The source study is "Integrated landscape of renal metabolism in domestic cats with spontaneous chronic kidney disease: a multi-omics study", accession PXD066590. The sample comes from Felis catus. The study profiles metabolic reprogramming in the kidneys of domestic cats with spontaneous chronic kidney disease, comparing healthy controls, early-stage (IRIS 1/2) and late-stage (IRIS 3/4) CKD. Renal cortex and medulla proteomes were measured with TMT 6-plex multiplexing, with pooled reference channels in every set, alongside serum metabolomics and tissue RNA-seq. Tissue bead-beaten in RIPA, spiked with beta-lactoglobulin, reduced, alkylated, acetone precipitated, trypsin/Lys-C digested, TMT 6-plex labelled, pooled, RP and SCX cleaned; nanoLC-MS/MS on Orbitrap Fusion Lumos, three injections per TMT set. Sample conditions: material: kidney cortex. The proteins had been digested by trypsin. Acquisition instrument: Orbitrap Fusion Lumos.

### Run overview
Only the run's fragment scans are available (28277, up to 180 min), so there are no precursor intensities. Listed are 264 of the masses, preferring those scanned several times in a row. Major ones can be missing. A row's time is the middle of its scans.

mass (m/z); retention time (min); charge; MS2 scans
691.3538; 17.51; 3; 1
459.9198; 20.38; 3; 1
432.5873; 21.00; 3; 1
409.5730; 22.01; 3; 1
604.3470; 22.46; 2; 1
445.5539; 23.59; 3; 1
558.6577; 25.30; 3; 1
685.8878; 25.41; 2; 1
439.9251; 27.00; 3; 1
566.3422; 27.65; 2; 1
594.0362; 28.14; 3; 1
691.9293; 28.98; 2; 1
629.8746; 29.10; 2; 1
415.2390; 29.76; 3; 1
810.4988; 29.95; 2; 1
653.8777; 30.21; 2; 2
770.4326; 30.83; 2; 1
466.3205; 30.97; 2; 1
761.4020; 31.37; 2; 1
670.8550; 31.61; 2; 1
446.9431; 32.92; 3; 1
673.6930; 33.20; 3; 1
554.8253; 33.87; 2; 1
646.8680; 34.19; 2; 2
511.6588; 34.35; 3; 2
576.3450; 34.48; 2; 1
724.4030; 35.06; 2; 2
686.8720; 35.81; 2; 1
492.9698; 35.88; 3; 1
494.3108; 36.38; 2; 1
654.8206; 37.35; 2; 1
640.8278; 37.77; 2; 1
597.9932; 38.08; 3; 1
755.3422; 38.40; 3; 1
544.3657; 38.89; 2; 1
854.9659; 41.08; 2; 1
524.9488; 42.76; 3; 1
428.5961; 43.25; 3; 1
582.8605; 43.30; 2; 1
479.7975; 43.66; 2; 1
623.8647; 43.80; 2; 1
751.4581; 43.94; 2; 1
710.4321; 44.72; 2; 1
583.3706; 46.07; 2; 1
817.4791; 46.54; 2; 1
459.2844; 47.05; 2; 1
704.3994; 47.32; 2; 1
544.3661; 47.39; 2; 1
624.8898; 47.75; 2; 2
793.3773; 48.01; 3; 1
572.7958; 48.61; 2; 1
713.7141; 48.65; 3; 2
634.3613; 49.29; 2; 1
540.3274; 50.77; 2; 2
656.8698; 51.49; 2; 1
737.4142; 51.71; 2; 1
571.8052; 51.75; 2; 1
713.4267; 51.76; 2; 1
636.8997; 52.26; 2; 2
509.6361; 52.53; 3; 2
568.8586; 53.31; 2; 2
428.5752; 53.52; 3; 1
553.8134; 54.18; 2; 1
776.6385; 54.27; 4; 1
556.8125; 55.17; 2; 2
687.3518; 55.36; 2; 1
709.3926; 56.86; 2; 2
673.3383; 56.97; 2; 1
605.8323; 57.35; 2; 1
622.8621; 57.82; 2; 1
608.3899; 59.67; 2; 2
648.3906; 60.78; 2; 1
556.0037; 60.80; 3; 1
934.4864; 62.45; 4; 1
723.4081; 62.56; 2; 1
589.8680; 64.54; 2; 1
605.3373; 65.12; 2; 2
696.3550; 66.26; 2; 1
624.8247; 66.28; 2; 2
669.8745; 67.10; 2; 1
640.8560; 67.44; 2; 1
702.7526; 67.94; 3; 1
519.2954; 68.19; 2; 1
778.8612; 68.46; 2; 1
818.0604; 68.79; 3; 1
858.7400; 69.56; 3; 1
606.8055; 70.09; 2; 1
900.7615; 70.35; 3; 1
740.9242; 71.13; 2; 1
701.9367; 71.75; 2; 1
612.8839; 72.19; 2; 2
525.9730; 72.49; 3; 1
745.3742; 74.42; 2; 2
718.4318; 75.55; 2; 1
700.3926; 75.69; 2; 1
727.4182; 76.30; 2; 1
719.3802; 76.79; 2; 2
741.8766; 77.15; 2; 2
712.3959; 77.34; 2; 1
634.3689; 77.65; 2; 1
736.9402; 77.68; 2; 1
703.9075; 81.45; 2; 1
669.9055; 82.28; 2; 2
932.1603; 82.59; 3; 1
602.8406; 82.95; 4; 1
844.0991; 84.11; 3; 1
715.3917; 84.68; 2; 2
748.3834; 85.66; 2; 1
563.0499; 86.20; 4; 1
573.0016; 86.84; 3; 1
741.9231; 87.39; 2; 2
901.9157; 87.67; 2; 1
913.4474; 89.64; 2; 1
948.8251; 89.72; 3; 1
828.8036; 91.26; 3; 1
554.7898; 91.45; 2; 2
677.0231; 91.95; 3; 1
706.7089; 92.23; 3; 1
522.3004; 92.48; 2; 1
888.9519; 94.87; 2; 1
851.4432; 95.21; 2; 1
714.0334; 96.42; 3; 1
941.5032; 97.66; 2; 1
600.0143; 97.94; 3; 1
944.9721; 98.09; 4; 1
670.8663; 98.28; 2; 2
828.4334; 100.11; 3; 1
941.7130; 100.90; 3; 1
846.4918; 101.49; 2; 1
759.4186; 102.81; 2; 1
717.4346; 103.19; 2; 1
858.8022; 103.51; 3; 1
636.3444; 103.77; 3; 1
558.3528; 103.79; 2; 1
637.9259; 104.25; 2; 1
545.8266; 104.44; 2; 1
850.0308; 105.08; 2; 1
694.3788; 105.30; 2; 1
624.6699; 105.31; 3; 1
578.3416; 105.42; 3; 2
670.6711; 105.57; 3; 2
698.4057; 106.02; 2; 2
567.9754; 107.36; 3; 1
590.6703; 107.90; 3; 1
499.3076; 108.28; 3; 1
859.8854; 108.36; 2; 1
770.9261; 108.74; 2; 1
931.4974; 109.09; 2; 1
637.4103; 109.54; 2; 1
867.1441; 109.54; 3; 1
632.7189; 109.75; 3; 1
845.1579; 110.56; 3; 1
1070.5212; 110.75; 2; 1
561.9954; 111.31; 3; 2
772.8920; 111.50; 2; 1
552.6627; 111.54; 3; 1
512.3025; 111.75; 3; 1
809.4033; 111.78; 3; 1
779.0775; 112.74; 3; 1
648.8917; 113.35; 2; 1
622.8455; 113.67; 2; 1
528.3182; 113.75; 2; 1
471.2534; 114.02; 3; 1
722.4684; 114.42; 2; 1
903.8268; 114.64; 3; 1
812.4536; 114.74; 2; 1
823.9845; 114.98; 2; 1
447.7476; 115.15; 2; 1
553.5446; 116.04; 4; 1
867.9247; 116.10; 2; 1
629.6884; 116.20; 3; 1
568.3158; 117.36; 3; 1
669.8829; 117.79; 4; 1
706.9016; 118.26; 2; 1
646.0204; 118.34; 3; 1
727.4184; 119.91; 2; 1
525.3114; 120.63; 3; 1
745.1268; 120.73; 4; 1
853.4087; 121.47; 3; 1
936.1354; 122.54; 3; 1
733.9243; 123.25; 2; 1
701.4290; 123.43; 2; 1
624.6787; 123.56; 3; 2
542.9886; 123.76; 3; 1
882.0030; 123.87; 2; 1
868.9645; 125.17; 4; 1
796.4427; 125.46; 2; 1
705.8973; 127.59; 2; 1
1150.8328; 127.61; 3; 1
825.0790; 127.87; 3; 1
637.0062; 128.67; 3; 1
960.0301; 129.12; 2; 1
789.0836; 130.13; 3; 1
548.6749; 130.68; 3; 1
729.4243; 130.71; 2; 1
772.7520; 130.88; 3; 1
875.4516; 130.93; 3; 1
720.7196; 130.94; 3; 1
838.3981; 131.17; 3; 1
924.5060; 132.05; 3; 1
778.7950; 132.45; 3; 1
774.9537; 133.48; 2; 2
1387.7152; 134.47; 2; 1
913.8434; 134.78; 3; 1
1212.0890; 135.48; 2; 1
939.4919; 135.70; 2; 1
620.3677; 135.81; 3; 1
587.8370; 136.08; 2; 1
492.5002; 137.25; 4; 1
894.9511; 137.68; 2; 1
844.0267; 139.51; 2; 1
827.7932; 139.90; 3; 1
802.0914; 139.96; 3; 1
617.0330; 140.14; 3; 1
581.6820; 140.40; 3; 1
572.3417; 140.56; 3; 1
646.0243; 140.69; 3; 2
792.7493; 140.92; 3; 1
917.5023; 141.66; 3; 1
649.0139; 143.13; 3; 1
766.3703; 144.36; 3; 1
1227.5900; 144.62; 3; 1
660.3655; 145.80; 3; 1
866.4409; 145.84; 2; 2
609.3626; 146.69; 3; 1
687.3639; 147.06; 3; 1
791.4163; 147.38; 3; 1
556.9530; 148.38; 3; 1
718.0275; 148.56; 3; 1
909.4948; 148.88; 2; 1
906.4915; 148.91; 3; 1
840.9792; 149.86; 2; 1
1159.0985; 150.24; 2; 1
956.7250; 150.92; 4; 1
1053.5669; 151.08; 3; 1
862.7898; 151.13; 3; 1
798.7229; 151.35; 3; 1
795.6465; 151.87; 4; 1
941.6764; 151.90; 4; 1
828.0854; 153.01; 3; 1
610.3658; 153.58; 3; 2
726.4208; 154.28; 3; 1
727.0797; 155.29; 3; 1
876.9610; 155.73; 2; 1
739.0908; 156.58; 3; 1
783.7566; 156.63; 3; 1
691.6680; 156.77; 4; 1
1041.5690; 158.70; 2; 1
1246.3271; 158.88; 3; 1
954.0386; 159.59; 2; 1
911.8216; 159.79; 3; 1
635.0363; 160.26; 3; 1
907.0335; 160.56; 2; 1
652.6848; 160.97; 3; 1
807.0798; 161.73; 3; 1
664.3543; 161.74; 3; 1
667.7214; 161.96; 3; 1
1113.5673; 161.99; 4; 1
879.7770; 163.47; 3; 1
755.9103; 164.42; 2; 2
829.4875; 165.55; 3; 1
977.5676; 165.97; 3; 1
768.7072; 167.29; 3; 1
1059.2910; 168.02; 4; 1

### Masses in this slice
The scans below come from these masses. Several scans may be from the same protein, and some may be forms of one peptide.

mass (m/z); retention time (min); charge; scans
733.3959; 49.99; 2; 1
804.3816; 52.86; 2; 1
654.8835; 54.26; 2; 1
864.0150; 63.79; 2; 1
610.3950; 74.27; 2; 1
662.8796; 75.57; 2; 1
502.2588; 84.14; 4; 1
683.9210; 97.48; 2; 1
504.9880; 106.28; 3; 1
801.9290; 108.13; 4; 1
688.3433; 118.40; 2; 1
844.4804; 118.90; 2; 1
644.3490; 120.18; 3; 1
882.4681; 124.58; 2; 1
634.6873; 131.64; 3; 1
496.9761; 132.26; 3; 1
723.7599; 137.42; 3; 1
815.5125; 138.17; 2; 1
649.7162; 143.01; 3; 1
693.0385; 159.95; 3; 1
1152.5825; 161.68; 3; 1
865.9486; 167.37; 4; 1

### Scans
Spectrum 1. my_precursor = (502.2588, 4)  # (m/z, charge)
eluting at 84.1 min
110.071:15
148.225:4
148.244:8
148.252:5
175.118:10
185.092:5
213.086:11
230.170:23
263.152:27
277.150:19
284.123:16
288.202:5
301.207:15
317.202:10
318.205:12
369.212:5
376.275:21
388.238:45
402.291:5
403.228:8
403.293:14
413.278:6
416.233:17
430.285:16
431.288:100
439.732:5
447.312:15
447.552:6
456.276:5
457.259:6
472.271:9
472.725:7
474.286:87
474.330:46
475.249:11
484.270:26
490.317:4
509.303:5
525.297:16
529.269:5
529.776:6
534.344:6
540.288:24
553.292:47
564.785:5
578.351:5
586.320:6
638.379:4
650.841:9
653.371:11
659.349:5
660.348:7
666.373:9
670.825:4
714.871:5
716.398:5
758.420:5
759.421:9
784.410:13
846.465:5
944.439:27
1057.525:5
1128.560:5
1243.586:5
Peak assignments: 175.12 y1 +R; 403.23 y3 +VE; 540.29 y4 +H; 653.37 y5 +I; 784.41 y6 +M; 944.44 y7 +C(+57.02); 472.73 y7++; 1057.53 y8 +I; 529.27 y8++; 1128.56 y9 +A; 564.79 y9++; 1243.59 y10 +D; 670.83 y11++ +P; 447.55 y11+++; 416.23 b2 +(+229.16)-EG; 553.29 b3 +H; 277.15 b3++; 666.37 b4 +L; 439.73 b6++ +PD; 475.25 b7++ +A; 388.24 a2; 525.30 a3; 638.38 a4; 284.12 int. PDA; 110.07 Imm-H; 230.17 cleaved tag; 529.78 y8++ 13C
Proposed peptide: (+229.16)-EGHLPDAIC(+57.02)MIHVER 99%
Source protein: Solute carrier family 7 member 7 (SLC7A7, A0ABI7XPK7)

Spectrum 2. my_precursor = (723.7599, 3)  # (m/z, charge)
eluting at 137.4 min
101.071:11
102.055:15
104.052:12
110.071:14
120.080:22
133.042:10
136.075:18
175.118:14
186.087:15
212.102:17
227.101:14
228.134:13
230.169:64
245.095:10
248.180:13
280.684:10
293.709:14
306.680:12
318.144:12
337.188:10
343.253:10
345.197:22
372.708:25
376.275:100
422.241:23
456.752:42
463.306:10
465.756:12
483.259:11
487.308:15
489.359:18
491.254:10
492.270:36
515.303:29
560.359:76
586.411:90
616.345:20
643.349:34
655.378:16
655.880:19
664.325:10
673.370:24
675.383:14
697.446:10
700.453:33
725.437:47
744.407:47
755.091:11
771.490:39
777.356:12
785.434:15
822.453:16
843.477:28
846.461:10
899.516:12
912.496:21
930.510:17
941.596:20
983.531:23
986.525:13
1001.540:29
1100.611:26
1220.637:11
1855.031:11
Peak assignments: 376.28 y1 +K(+229.16); 489.36 y2 +I; 586.41 y3 +P; 293.71 y3++; 700.45 y4 +N; 771.49 y5 +A; 941.60 y7 +GI; 345.20 b1 +(+229.16)-D; 616.35 b4 +LSA; 673.37 b5 +G; 744.41 b6 +A; 843.48 b7 +V; 930.51 b8 +S; 1001.54 b9 +A; 1100.61 b10 +V; 912.50 b8-H2O; 983.53 b9-H2O; 186.09 int. QG; 212.10 int. NP; 228.13 int. VQ; 101.07 Imm-Q; 230.17 cleaved tag
Proposed peptide: (+229.16)-DLSAGAVSAVQGIANPIK(+229.16) 99%
Source protein: Isoaspartyl peptidase/L-asparaginase (ASRGL1, A0ABI8ARW8)

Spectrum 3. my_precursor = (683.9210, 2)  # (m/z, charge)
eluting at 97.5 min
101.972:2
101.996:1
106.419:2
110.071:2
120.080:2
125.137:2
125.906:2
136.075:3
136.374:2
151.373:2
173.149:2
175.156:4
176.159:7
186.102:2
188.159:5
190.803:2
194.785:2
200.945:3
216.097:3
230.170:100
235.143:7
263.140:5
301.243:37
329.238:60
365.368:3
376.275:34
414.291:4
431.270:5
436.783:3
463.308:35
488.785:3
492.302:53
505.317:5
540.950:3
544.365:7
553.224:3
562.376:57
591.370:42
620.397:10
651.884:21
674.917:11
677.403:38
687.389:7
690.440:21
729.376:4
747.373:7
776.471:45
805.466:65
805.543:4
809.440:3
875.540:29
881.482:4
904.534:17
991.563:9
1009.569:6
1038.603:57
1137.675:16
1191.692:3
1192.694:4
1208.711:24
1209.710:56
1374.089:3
Peak assignments: 376.28 y1 +K(+229.16); 463.31 y2 +S; 562.38 y3 +V; 677.40 y4 +D; 776.47 y5 +V; 875.54 y6 +V; 1038.60 y7 +Y; 329.24 b1 +(+229.16)-V; 492.30 b2 +Y; 591.37 b3 +V; 690.44 b4 +V; 805.47 b5 +D; 904.53 b6 +V; 991.56 b7 +S; 544.37 y3-H2O; 301.24 a1; 674.92 parent-H2O++; 235.14 int. YV-CO; 263.14 int. YV; 136.08 Imm-Y; 230.17 cleaved tag
Proposed peptide: (+229.16)-VYVVDVSK(+229.16) 99%
Source protein: NADH dehydrogenase [ubiquinone] 1 alpha subcomplex subunit 9, mitochondrial (NDUFA9, A0ABI7ZGA4)

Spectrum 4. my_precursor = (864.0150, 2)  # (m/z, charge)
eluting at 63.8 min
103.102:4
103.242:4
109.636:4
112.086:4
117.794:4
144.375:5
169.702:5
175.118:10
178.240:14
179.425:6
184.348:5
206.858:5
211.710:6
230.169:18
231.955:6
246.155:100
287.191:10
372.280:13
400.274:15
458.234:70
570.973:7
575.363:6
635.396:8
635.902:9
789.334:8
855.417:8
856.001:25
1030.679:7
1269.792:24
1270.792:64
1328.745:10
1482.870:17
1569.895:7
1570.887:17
Peak assignments: 175.12 y1 +R; 246.16 y2 +A; 458.23 y4 +PD; 287.19 b1 +(+229.16)-G; 400.27 b2 +I; 1269.79 b8; 635.40 b8++; 372.28 a2; 112.09 Imm-R-NH3; 230.17 cleaved tag; 635.90 b8++ 13C
Proposed peptide: (+229.16)-GIVNAIK(+229.16)DPDAR 90%
Source protein: NADH dehydrogenase [ubiquinone] 1 alpha subcomplex subunit 9, mitochondrial (NDUFA9, A0ABI7ZGA4)

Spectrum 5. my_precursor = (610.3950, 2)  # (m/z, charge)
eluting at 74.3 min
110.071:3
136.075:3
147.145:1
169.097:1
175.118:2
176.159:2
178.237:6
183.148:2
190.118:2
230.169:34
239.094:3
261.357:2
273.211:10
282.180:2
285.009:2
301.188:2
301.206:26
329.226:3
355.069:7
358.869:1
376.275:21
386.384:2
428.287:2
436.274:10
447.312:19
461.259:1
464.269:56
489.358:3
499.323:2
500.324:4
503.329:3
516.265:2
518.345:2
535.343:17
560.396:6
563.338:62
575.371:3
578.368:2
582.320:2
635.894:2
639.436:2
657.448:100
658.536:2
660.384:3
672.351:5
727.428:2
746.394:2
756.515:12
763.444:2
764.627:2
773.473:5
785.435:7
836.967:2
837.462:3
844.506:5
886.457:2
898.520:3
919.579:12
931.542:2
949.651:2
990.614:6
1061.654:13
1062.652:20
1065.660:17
Peak assignments: 376.28 y1 +K(+229.16); 447.31 y2 +A; 560.40 y3 +I; 657.45 y4 +P; 329.23 y4++; 756.52 y5 +V; 919.58 y6 +Y; 301.21 b1 +(+229.16)-A; 464.27 b2 +Y; 563.34 b3 +V; 660.38 b4 +P; 773.47 b5 +I; 844.51 b6 +A; 639.44 y4-H2O; 273.21 a1; 436.27 a2; 535.34 a3; 282.18 int. PIA; 136.08 Imm-Y; 230.17 cleaved tag
Proposed peptide: (+229.16)-AYVPIAK(+229.16) 99%
Source protein: PKD domain-containing protein (GPNMB, A0ABI7XZD3)

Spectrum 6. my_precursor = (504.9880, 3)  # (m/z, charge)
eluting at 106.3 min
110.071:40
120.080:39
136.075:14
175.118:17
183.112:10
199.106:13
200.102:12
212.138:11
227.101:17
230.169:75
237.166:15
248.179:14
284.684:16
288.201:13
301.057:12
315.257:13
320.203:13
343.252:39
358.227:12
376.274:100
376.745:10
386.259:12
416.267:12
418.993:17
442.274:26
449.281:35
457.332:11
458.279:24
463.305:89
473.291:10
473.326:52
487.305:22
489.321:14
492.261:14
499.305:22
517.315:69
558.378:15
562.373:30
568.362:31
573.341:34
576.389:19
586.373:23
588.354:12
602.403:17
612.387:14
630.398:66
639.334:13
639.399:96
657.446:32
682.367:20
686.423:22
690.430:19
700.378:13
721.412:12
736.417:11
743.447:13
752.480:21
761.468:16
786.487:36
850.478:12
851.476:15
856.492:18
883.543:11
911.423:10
Peak assignments: 376.27 y1 +K(+229.16); 463.31 y2 +S; 562.37 y3 +V; 690.43 y4 +Q; 761.47 y5 +A; 343.25 b1 +(+229.16)-I; 568.36 b3 +PQ; 639.40 b4 +A; 752.48 b5 +I; 315.26 a1; 499.31 parent-NH3+++; 230.17 cleaved tag
Proposed peptide: (+229.16)-IPQAIAQVSK(+229.16) 99%
Source protein: NADH dehydrogenase [ubiquinone] 1 alpha subcomplex subunit 9, mitochondrial (NDUFA9, A0ABI7ZGA4)

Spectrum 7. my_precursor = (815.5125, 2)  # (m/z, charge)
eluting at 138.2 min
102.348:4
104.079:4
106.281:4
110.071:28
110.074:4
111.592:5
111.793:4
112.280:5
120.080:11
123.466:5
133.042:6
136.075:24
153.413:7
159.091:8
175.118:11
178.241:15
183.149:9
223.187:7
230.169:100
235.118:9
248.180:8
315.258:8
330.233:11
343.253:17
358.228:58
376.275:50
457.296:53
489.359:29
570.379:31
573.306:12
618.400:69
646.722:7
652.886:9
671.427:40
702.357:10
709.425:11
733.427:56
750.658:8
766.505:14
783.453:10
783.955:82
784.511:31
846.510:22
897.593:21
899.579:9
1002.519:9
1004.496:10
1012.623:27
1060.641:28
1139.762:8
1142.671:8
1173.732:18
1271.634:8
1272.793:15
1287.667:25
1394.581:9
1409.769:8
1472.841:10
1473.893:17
Peak assignments: 376.28 y1 +K(+229.16); 489.36 y2 +L; 618.40 y3 +E; 733.43 y4 +N(+0.98); 846.51 y5 +L; 1060.64 y7 +TL; 1173.73 y8 +I; 1272.79 y9 +V; 358.23 b1 +(+229.16)-Q; 457.30 b2 +V; 570.38 b3 +I; 671.43 b4 +T; 784.51 b5 +L; 897.59 b6 +L; 1012.62 b7 +N(+0.98); 766.51 b5-H2O; 330.23 a1; 230.17 cleaved tag
Proposed peptide: (+229.16)-QVITLLN(+0.98)ELK(+229.16) 99%
Source protein: Acetyl-CoA acyltransferase 1 (ACAA1, A0ABI7WP67)

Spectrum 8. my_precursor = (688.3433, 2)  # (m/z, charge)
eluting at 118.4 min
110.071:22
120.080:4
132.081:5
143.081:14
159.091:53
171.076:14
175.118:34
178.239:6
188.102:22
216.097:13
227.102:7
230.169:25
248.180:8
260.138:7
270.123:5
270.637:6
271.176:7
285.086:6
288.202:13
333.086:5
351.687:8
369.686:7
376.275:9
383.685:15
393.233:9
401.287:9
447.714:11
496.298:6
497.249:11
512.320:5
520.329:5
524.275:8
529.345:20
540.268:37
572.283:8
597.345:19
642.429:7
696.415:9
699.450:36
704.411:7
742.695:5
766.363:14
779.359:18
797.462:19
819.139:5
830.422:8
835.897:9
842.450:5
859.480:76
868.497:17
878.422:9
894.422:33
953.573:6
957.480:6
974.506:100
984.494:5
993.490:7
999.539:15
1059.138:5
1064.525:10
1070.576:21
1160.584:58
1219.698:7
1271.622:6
Peak assignments: 175.12 y1 +R; 1160.58 y11; 216.10 b3 +GAS; 572.28 b6 +ERA; 188.10 a3
Proposed peptide: GASERANGSGSRAR 30%
Source protein: Protein kinase C (PRKCA, A0ABI7X0T1), if the peptide is right

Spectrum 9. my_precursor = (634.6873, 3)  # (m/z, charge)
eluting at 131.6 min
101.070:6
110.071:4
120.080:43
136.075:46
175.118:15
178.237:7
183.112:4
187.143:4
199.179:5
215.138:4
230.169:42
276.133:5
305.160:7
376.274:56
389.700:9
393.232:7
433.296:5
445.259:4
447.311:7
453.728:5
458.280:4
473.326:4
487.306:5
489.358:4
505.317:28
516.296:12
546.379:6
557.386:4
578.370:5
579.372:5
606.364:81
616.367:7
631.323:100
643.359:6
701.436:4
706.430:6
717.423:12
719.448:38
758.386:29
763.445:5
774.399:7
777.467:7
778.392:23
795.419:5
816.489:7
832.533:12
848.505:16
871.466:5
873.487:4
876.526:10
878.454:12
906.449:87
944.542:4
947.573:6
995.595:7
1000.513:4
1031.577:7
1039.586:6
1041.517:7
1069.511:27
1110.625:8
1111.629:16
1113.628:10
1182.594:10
Peak assignments: 175.12 y1 +R; 616.37 y5; 717.42 y6 +T; 816.49 y7 +V; 944.54 y8 +Q; 1031.58 y9 +S; 516.30 y9++; 458.28 b2 +(+229.16)-ID; 643.36 b4 +GQ; 758.39 b5 +D; 871.47 b6 +I; 487.31 a3; 101.07 Imm-Q; 230.17 cleaved tag
Proposed peptide: (+229.16)-IDGQDISQVTQISLR 90%
Source protein: ATP-binding cassette sub-family B member 6 (ABCB6, A0ABI7ZZ89)

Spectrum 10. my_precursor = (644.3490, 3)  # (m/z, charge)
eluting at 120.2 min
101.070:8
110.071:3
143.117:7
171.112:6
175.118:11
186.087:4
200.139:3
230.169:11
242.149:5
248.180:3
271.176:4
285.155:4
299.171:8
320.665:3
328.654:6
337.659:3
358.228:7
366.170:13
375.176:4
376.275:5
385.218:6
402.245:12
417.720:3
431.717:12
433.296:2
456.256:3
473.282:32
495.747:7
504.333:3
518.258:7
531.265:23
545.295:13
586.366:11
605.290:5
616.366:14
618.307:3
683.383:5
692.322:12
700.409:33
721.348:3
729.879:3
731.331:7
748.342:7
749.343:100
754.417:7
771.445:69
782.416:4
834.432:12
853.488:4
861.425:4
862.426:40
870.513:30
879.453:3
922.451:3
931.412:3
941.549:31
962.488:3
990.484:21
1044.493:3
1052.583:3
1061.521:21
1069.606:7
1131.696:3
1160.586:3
Peak assignments: 175.12 y1 +R; 402.25 y4 +GGI; 473.28 y5 +A; 586.37 y6 +I; 700.41 y7 +N; 771.45 y8 +A; 870.51 y9 +V; 941.55 y10 +A; 1069.61 y11 +Q; 358.23 b1 +(+229.16)-Q; 518.26 b2 +C(+57.02); 605.29 b3 +S; 692.32 b4 +S; 749.34 b5 +G; 862.43 b6 +L; 990.48 b7 +Q; 1061.52 b8 +A; 1160.59 b9 +V; 271.18 y2-NH3; 385.22 y4-NH3; 456.26 y5-NH3; 683.38 y7-NH3; 754.42 y8-NH3; 853.49 y9-NH3; 1052.58 y11-NH3; 731.33 b5-H2O; 1044.49 b8-NH3; 721.35 a5; 834.43 a6; 962.49 a7; 143.12 int. GL-CO; 171.11 int. GL; 186.09 int. AN; 242.15 int. LQ; 285.16 int. VAN; 299.17 int. GLQ; 101.07 Imm-Q; 230.17 cleaved tag
Proposed peptide: (+229.16)-QC(+57.02)SSGLQAVANIAGGIR 99%
Source protein: Acetyl-CoA acyltransferase 1 (ACAA1, A0ABI7WP67)

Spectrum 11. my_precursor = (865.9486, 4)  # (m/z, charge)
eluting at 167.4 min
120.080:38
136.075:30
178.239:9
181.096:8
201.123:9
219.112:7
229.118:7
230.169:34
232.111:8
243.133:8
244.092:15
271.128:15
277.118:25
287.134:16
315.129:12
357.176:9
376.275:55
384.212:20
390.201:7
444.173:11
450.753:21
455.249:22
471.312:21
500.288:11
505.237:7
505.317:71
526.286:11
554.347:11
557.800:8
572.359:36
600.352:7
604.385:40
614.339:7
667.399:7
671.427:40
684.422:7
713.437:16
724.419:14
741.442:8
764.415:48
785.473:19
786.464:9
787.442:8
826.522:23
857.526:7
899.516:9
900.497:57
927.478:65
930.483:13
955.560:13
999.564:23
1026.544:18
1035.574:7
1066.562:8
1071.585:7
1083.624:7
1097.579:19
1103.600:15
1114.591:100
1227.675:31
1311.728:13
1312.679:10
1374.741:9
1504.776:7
Peak assignments: 376.28 y1 +K(+229.16); 505.32 y2 +E; 604.39 y3 +V; 764.42 y4 +C(+57.02); 927.48 y5 +Y; 1026.54 y6 +V; 1097.58 y7 +A; 1312.68 y9 +SQ; 471.31 b3 +(+229.16)-AGL; 572.36 b4 +T; 671.43 b5 +V; 785.47 b6 +N; 900.50 b7 +D; 999.56 b8 +V; 1114.59 b9 +D; 1227.68 b10 +I; 1374.74 b11 +F; 554.35 b4-H2O; 201.12 int. TV; 219.11 int. AF; 229.12 int. DI; 243.13 int. EI; 244.09 int. NE; 277.12 int. FE; 287.13 int. ASQ; 315.13 int. NEA; 357.18 int. EIN; 390.20 int. IFE; 444.17 int. NDVD; 120.08 Imm-F; 136.08 Imm-Y; 230.17 cleaved tag
Proposed peptide: (+229.16)-AGLTVNDVDIFEINEAFASQAVYC(+57.02)VEK(+229.16) 99%
Source protein: Acetyl-CoA acyltransferase 1 (ACAA1, A0ABI7WP67)

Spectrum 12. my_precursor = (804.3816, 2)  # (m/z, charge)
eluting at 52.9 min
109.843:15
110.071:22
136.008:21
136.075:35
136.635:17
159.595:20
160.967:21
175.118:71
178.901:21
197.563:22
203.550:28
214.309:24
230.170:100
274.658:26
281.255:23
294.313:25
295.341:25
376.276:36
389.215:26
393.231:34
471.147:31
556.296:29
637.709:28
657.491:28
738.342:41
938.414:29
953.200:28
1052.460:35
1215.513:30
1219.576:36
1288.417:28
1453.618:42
Peak assignments: 175.12 y1 +R; 389.22 y3 +VD; 738.34 y6 +GYE; 938.41 y8 +AE; 1052.46 y9 +N; 1215.51 y10 +Y; 393.23 b1 +(+229.16)-Y; 556.30 b2 +Y; 136.08 Imm-Y; 230.17 cleaved tag
Proposed peptide: (+229.16)-YYNAEGYEVDR 99%
Source protein: ATP-binding cassette sub-family B member 6 (ABCB6, A0ABI7ZZ89)

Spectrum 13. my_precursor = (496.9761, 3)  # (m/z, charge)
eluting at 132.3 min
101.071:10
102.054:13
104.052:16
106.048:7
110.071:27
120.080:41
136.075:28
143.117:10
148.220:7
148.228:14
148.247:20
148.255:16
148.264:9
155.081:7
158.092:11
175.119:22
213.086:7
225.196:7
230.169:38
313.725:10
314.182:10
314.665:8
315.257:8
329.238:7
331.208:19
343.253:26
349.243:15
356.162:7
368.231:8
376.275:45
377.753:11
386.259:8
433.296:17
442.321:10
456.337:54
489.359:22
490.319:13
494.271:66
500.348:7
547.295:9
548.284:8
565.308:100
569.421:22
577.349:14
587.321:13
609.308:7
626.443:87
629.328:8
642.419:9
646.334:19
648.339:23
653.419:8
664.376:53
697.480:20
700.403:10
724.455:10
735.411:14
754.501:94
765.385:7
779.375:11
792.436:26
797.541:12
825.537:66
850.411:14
Peak assignments: 175.12 y1 +R; 331.21 y3 +GV; 494.27 y4 +Y; 565.31 y5 +A; 664.38 y6 +V; 735.41 y7 +A; 792.44 y8 +G; 343.25 b1 +(+229.16)-L; 456.34 b2 +L; 569.42 b3 +L; 626.44 b4 +G; 697.48 b5 +A; 754.50 b6 +G; 825.54 b7 +A; 158.09 y1-NH3; 314.18 y3-NH3; 548.28 y5-NH3; 315.26 a1; 797.54 a7; 136.08 Imm-Y; 230.17 cleaved tag
Proposed peptide: (+229.16)-LLLGAGAVAYGVR 99%
Source protein: Prohibitin (PHB2, A0ABI7YQ03)

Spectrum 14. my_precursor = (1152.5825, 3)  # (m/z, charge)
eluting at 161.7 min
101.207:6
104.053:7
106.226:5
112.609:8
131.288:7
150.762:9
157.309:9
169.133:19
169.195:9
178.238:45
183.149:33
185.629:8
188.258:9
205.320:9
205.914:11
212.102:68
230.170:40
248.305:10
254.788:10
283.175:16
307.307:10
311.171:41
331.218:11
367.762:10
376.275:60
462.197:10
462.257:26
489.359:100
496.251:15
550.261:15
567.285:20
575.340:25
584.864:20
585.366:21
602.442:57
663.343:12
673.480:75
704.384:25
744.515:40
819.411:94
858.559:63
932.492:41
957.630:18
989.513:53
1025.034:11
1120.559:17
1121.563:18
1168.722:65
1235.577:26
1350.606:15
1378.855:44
Peak assignments: 376.28 y1 +K(+229.16); 489.36 y2 +L; 602.44 y3 +I; 673.48 y4 +A; 744.52 y5 +A; 858.56 y6 +N; 957.63 y7 +V; 1168.72 y9 +PN; 584.86 y9++; 1378.86 y11 +PL; 331.22 b1 +(+229.16)-T; 462.26 b2 +M; 575.34 b3 +L; 704.38 b4 +E; 819.41 b5 +D; 932.49 b6 +L; 989.51 b7 +G; 1120.56 b8 +M; 1235.58 b9 +D; 1350.61 b10 +D; 212.10 int. PN; 311.17 int. PNV; 496.25 int. PNVNA; 567.29 int. PNVNAA; 104.05 Imm-M; 230.17 cleaved tag; 585.37 y9++ 13C; 1121.56 b8 13C
Proposed peptide: (+229.16)-TMLEDLGMDDEGDDDPVPLPNVNAAILK(+229.16) 99%
Source protein: a variant or close relative of S-phase kinase-associated protein 1 (SKP1, A0ABI7Z0L2)

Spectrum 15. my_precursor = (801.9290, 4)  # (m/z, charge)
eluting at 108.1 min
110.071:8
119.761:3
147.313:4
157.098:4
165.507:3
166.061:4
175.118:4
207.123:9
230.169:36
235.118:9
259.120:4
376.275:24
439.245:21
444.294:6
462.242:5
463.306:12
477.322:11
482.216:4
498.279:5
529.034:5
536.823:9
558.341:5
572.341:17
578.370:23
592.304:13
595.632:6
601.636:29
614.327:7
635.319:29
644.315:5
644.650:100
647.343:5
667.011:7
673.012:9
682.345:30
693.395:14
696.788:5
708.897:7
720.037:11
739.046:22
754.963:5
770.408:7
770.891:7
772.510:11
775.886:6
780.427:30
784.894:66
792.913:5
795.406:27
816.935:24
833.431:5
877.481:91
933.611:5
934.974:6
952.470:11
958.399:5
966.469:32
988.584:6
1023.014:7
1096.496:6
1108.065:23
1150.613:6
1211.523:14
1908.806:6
Peak assignments: 376.28 y1 +K(+229.16); 477.32 y2 +T; 578.37 y3 +T; 693.40 y4 +D; 780.43 y5 +S; 877.48 y6 +P; 439.25 y6++; 795.41 b5; 1096.50 b8 +GED; 1211.52 b9 +D; 784.89 b10++ +K(+229.16); 601.64 b12+++ +PH; 966.47 b13++ +E; 644.65 b13+++; 1023.01 b14++ +I; 682.35 b14+++; 720.04 b15+++ +L; 1108.07 b16++ +G; 739.05 b16+++; 988.58 y14-H2O++; 775.89 b10-H2O++; 207.12 int. PH-CO; 235.12 int. PH; 110.07 Imm-H; 230.17 cleaved tag
Proposed peptide: (+229.16)-YTSVDGEDDK(+229.16)PHEILGIPSDTTK(+229.16) 99%
Source protein: protein-tyrosine-phosphatase (PTPRD, A0ABI7XF39)

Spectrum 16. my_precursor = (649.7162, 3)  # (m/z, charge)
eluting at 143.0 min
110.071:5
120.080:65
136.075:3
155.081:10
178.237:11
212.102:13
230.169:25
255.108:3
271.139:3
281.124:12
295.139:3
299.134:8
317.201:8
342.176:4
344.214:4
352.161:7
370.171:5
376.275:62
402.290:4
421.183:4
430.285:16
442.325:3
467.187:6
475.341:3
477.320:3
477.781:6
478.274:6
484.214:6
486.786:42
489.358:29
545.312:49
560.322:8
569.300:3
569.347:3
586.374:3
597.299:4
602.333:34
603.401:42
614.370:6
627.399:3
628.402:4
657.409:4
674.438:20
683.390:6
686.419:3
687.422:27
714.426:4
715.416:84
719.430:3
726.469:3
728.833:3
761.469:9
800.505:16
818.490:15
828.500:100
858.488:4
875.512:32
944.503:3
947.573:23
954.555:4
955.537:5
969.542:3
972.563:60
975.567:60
Peak assignments: 376.28 y1 +K(+229.16); 489.36 y2 +L; 603.40 y3 +N; 674.44 y4 +A; 761.47 y5 +S; 818.49 y6 +G; 875.51 y7 +G; 972.56 y8 +P; 486.79 y8++; 560.32 y9++ +F; 317.20 b1 +(+229.16)-S; 430.29 b2 +I; 545.31 b3 +N(+0.98); 602.33 b4 +G; 715.42 b5 +I; 828.50 b6 +L; 975.57 b7 +F; 586.37 y3-NH3; 657.41 y4-NH3; 858.49 y7-NH3; 954.56 y8-H2O; 955.54 y8-NH3; 477.78 y8-H2O++; 478.27 y8-NH3++; 402.29 a2; 687.42 a5; 800.51 a6; 947.57 a7; 155.08 int. PG; 212.10 int. PGG; 299.13 int. PGGS; 370.17 int. PGGSA; 484.21 int. PGGSAN; 120.08 Imm-F; 230.17 cleaved tag
Proposed peptide: (+229.16)-SIN(+0.98)GILFPGGSANLK(+229.16) 99%
Source protein: folate gamma-glutamyl hydrolase (GGH, A0ABI7WHL4)

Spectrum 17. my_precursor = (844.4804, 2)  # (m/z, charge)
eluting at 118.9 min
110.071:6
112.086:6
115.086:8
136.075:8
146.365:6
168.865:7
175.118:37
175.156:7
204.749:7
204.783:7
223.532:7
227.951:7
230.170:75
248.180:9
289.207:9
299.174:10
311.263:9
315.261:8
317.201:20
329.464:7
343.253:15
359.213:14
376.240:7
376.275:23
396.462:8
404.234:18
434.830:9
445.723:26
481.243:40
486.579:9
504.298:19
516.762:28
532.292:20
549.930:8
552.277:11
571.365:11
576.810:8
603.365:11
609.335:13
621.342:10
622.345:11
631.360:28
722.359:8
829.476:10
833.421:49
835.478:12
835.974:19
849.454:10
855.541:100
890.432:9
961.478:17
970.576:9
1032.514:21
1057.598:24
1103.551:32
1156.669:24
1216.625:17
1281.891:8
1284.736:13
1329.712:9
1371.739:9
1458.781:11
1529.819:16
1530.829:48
Peak assignments: 175.12 y1 +R; 855.54 y9; 970.58 y10 +D; 1057.60 y11 +S; 1156.67 y12 +V; 1284.74 y13 +Q; 317.20 b1 +(+229.16)-S; 404.23 b2 +S; 532.29 b3 +Q; 631.36 b4 +V; 833.42 b6 +SD; 890.43 b7 +G; 961.48 b8 +A; 1032.51 b9 +A; 1103.55 b10 +A; 1216.63 b11 +L; 1329.71 b12 +L; 289.21 a1; 376.24 a2; 504.30 a3; 603.37 a4; 835.48 parent-H2O++; 835.97 parent-NH3++; 112.09 Imm-R-NH3; 230.17 cleaved tag
Proposed peptide: (+229.16)-SSQVSDGAAALLLAR 99%
Source protein: Acetyl-CoA acyltransferase 1 (ACAA1, A0ABI7WP67)

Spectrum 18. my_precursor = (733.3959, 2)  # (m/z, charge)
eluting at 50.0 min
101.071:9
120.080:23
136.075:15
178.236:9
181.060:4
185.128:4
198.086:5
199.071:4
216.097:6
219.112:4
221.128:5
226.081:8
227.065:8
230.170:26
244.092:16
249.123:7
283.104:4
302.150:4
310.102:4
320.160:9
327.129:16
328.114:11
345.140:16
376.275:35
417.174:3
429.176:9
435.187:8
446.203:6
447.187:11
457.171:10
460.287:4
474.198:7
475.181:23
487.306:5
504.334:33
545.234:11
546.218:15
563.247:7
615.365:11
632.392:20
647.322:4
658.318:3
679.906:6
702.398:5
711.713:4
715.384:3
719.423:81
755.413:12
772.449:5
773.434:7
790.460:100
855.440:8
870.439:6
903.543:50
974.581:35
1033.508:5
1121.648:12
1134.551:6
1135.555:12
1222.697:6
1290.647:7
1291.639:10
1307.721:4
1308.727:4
Peak assignments: 376.28 y1 +K(+229.16); 504.33 y2 +Q; 632.39 y3 +Q; 719.42 y4 +S; 790.46 y5 +A; 903.54 y6 +L; 974.58 y7 +A; 1121.65 y8 +F; 1222.70 y9 +T; 244.09 b2 +QD; 345.14 b3 +T; 563.25 b5 +FA; 487.31 y2-NH3; 615.37 y3-NH3; 702.40 y4-NH3; 772.45 y5-H2O; 773.43 y5-NH3; 226.08 b2-H2O; 227.07 b2-NH3; 327.13 b3-H2O; 328.11 b3-NH3; 474.20 b4-H2O; 475.18 b4-NH3; 545.23 b5-H2O; 546.22 b5-NH3; 658.32 b6-H2O; 101.07 a1; 216.10 a2; 185.13 int. AL; 219.11 int. FA; 221.13 int. TF-CO; 249.12 int. TF; 302.15 int. TFA-H2O; 320.16 int. TFA; 435.19 int. DTFA; 120.08 Imm-F; 230.17 cleaved tag
Proposed peptide: QDTFALASQQK(+229.16) 99%
Source protein: Acetyl-CoA acyltransferase 1 (ACAA1, A0ABI7WP67)

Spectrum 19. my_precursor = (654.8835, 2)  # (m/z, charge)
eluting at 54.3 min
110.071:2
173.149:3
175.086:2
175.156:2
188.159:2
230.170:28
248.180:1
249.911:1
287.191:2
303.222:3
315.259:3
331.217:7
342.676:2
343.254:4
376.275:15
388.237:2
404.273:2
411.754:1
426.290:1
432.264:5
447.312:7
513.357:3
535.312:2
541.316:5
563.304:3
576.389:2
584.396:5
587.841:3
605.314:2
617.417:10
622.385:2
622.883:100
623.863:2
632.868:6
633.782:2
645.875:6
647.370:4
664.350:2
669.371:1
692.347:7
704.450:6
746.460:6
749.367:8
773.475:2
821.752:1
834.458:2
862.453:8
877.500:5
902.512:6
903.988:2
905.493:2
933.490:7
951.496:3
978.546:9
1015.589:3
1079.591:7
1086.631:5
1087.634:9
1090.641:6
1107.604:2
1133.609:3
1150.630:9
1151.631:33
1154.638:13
Peak assignments: 376.28 y1 +K(+229.16); 447.31 y2 +A; 617.42 y4 +GL; 746.46 y5 +E; 877.50 y6 +M; 978.55 y7 +T; 331.22 b1 +(+229.16)-T; 432.26 b2 +T; 563.30 b3 +M; 692.35 b4 +E; 749.37 b5 +G; 862.45 b6 +L; 933.49 b7 +A; 303.22 a1; 404.27 a2; 535.31 a3; 664.35 a4; 834.46 a6; 905.49 a7; 645.88 parent-H2O++; 230.17 cleaved tag
Proposed peptide: (+229.16)-TTMEGLAK(+229.16) 99%
Source protein: Acetyl-CoA acyltransferase 1 (ACAA1, A0ABI7WP67)

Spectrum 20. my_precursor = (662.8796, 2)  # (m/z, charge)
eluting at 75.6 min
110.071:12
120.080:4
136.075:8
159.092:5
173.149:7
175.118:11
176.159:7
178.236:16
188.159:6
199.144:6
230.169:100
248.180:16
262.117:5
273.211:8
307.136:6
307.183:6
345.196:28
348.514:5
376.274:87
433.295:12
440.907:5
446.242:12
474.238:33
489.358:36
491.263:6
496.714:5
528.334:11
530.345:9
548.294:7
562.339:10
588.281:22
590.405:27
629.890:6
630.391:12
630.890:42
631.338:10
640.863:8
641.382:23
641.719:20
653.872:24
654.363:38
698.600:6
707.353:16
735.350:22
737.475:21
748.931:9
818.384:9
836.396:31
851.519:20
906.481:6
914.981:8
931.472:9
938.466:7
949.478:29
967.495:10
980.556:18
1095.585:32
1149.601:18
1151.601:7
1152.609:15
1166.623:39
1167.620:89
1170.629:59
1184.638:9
Peak assignments: 376.27 y1 +K(+229.16); 489.36 y2 +L; 590.41 y3 +T; 737.48 y4 +F; 851.52 y5 +N; 980.56 y6 +E; 345.20 b1 +(+229.16)-D; 474.24 b2 +E; 588.28 b3 +N; 735.35 b4 +F; 836.40 b5 +T; 949.48 b6 +L; 818.38 b5-H2O; 931.47 b6-H2O; 446.24 a2; 707.35 a4; 653.87 parent-H2O++; 654.36 parent-NH3++; 120.08 Imm-F; 230.17 cleaved tag
Proposed peptide: (+229.16)-DENFTLK(+229.16) 99%
Source protein: Peptidyl-prolyl cis-trans isomerase (PPIF, A0ABI7Z3F0)

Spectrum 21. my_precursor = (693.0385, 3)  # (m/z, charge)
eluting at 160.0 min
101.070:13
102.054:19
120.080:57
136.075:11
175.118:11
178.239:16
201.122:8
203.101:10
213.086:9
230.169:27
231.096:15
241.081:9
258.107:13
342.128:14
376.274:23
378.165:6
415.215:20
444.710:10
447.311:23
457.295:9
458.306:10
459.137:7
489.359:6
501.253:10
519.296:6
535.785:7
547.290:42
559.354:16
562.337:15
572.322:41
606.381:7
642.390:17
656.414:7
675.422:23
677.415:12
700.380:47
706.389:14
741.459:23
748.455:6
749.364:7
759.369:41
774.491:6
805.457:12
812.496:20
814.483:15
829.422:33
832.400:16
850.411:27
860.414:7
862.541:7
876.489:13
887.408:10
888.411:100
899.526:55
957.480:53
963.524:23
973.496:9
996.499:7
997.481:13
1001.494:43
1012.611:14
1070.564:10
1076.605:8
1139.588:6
Peak assignments: 175.12 y1 +R; 458.31 y4 +AVL; 559.35 y5 +T; 706.39 y6 +M(+15.99); 805.46 y7 +V; 876.49 y8 +A; 963.52 y9 +S; 1076.61 y10 +L; 547.29 b3 +(+229.16)-DTT; 759.37 b5 +PD; 888.41 b6 +E; 1001.49 b7 +L; 642.39 y6-CH4SO; 741.46 y7-CH4SO; 812.50 y8-CH4SO; 899.53 y9-CH4SO; 1012.61 y10-CH4SO; 519.30 a3; 860.41 a6; 973.50 a7; 342.13 int. PDE; 102.05 Imm-E; 230.17 cleaved tag
Proposed peptide: (+229.16)-DTTPDELLSAVM(+15.99)TAVLR 99%
Source protein: Acetyl-CoA acyltransferase 1 (ACAA1, A0ABI7WP67)

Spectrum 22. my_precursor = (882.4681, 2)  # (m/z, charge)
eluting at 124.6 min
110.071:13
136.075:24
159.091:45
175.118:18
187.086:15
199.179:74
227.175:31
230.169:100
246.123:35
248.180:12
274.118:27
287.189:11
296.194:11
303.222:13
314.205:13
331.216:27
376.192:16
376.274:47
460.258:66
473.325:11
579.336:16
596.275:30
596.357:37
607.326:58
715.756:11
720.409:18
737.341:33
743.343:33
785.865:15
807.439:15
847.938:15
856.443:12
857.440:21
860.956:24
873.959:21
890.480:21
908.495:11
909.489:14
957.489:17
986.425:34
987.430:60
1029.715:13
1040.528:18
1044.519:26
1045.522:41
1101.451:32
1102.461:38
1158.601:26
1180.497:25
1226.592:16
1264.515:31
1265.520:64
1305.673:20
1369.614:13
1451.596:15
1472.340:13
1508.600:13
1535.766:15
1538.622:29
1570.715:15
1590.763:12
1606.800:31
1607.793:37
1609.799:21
Peak assignments: 376.27 y1 +K(+229.16); 596.36 y3 +GY; 856.44 y5 +ME; 957.49 y6 +T; 1044.52 y7 +S; 331.22 b1 +(+229.16)-T; 460.26 b2 +E; 607.33 b3 +F; 720.41 b4 +I; 807.44 b5 +S; 908.50 b6 +T; 890.48 b6-H2O; 303.22 a1; 579.34 a3; 873.96 parent-NH3++; 136.08 Imm-Y; 230.17 cleaved tag
Proposed peptide: (+229.16)-TEFISTMEGYK(+229.16) 99%
Source protein: folate gamma-glutamyl hydrolase (GGH, A0ABI7WHL4)

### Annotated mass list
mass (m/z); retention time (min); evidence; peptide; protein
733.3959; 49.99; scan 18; QDTFALASQQK(+229.16); ACAA1
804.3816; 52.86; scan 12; (+229.16)-YYNAEGYEVDR; ABCB6
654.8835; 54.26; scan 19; (+229.16)-TTMEGLAK(+229.16); ACAA1
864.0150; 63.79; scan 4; (+229.16)-GIVNAIK(+229.16)DPDAR; NDUFA9
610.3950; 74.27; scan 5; (+229.16)-AYVPIAK(+229.16); GPNMB
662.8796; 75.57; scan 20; (+229.16)-DENFTLK(+229.16); PPIF
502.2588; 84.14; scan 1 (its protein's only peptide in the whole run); (+229.16)-EGHLPDAIC(+57.02)MIHVER; SLC7A7 (rests on one peptide)
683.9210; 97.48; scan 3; (+229.16)-VYVVDVSK(+229.16); NDUFA9
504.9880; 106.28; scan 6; (+229.16)-IPQAIAQVSK(+229.16); NDUFA9
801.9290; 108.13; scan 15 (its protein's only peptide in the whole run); (+229.16)-YTSVDGEDDK(+229.16)PHEILGIPSDTTK(+229.16); PTPRD (rests on one peptide)
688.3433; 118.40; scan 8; GASERANGSGSRAR (only a guess); PRKCA, if the peptide is right
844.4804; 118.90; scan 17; (+229.16)-SSQVSDGAAALLLAR; ACAA1
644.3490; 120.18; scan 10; (+229.16)-QC(+57.02)SSGLQAVANIAGGIR; ACAA1
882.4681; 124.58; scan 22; (+229.16)-TEFISTMEGYK(+229.16); GGH
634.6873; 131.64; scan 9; (+229.16)-IDGQDISQVTQISLR; ABCB6
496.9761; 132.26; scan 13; (+229.16)-LLLGAGAVAYGVR; PHB2
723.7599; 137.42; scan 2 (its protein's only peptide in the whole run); (+229.16)-DLSAGAVSAVQGIANPIK(+229.16); ASRGL1 (rests on one peptide)
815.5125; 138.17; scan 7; (+229.16)-QVITLLN(+0.98)ELK(+229.16); ACAA1
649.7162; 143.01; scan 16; (+229.16)-SIN(+0.98)GILFPGGSANLK(+229.16); GGH
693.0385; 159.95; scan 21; (+229.16)-DTTPDELLSAVM(+15.99)TAVLR; ACAA1
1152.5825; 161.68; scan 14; (+229.16)-TMLEDLGMDDEGDDDPVPLPNVNAAILK(+229.16); a variant or close relative of SKP1
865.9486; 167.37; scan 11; (+229.16)-AGLTVNDVDIFEINEAFASQAVYC(+57.02)VEK(+229.16); ACAA1

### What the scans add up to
- Scans 3, 4 and 6: 3 peptides of NADH dehydrogenase [ubiquinone] 1 alpha subcomplex subunit 9, mitochondrial (NDUFA9, A0ABI7ZGA4). These scans cover residues 154-163 and 246-265 of its 383 residues.
- Scans 7, 10, 11, 17, 18, 19 and 21: 7 peptides of Acetyl-CoA acyltransferase 1 (ACAA1, A0ABI7WP67). These scans cover residues 60-76, 124-140, 201-211, 254-261, 277-291, 334-360 and 388-397 of its 426 residues.
- Scans 9 and 12: 2 peptides of ATP-binding cassette sub-family B member 6 (ABCB6, A0ABI7ZZ89). These scans cover residues 467-477 and 651-665 of its 939 residues.
- Scans 16 and 22: 2 peptides of folate gamma-glutamyl hydrolase (GGH, A0ABI7WHL4). These scans cover residues 88-102 and 224-234 of its 318 residues.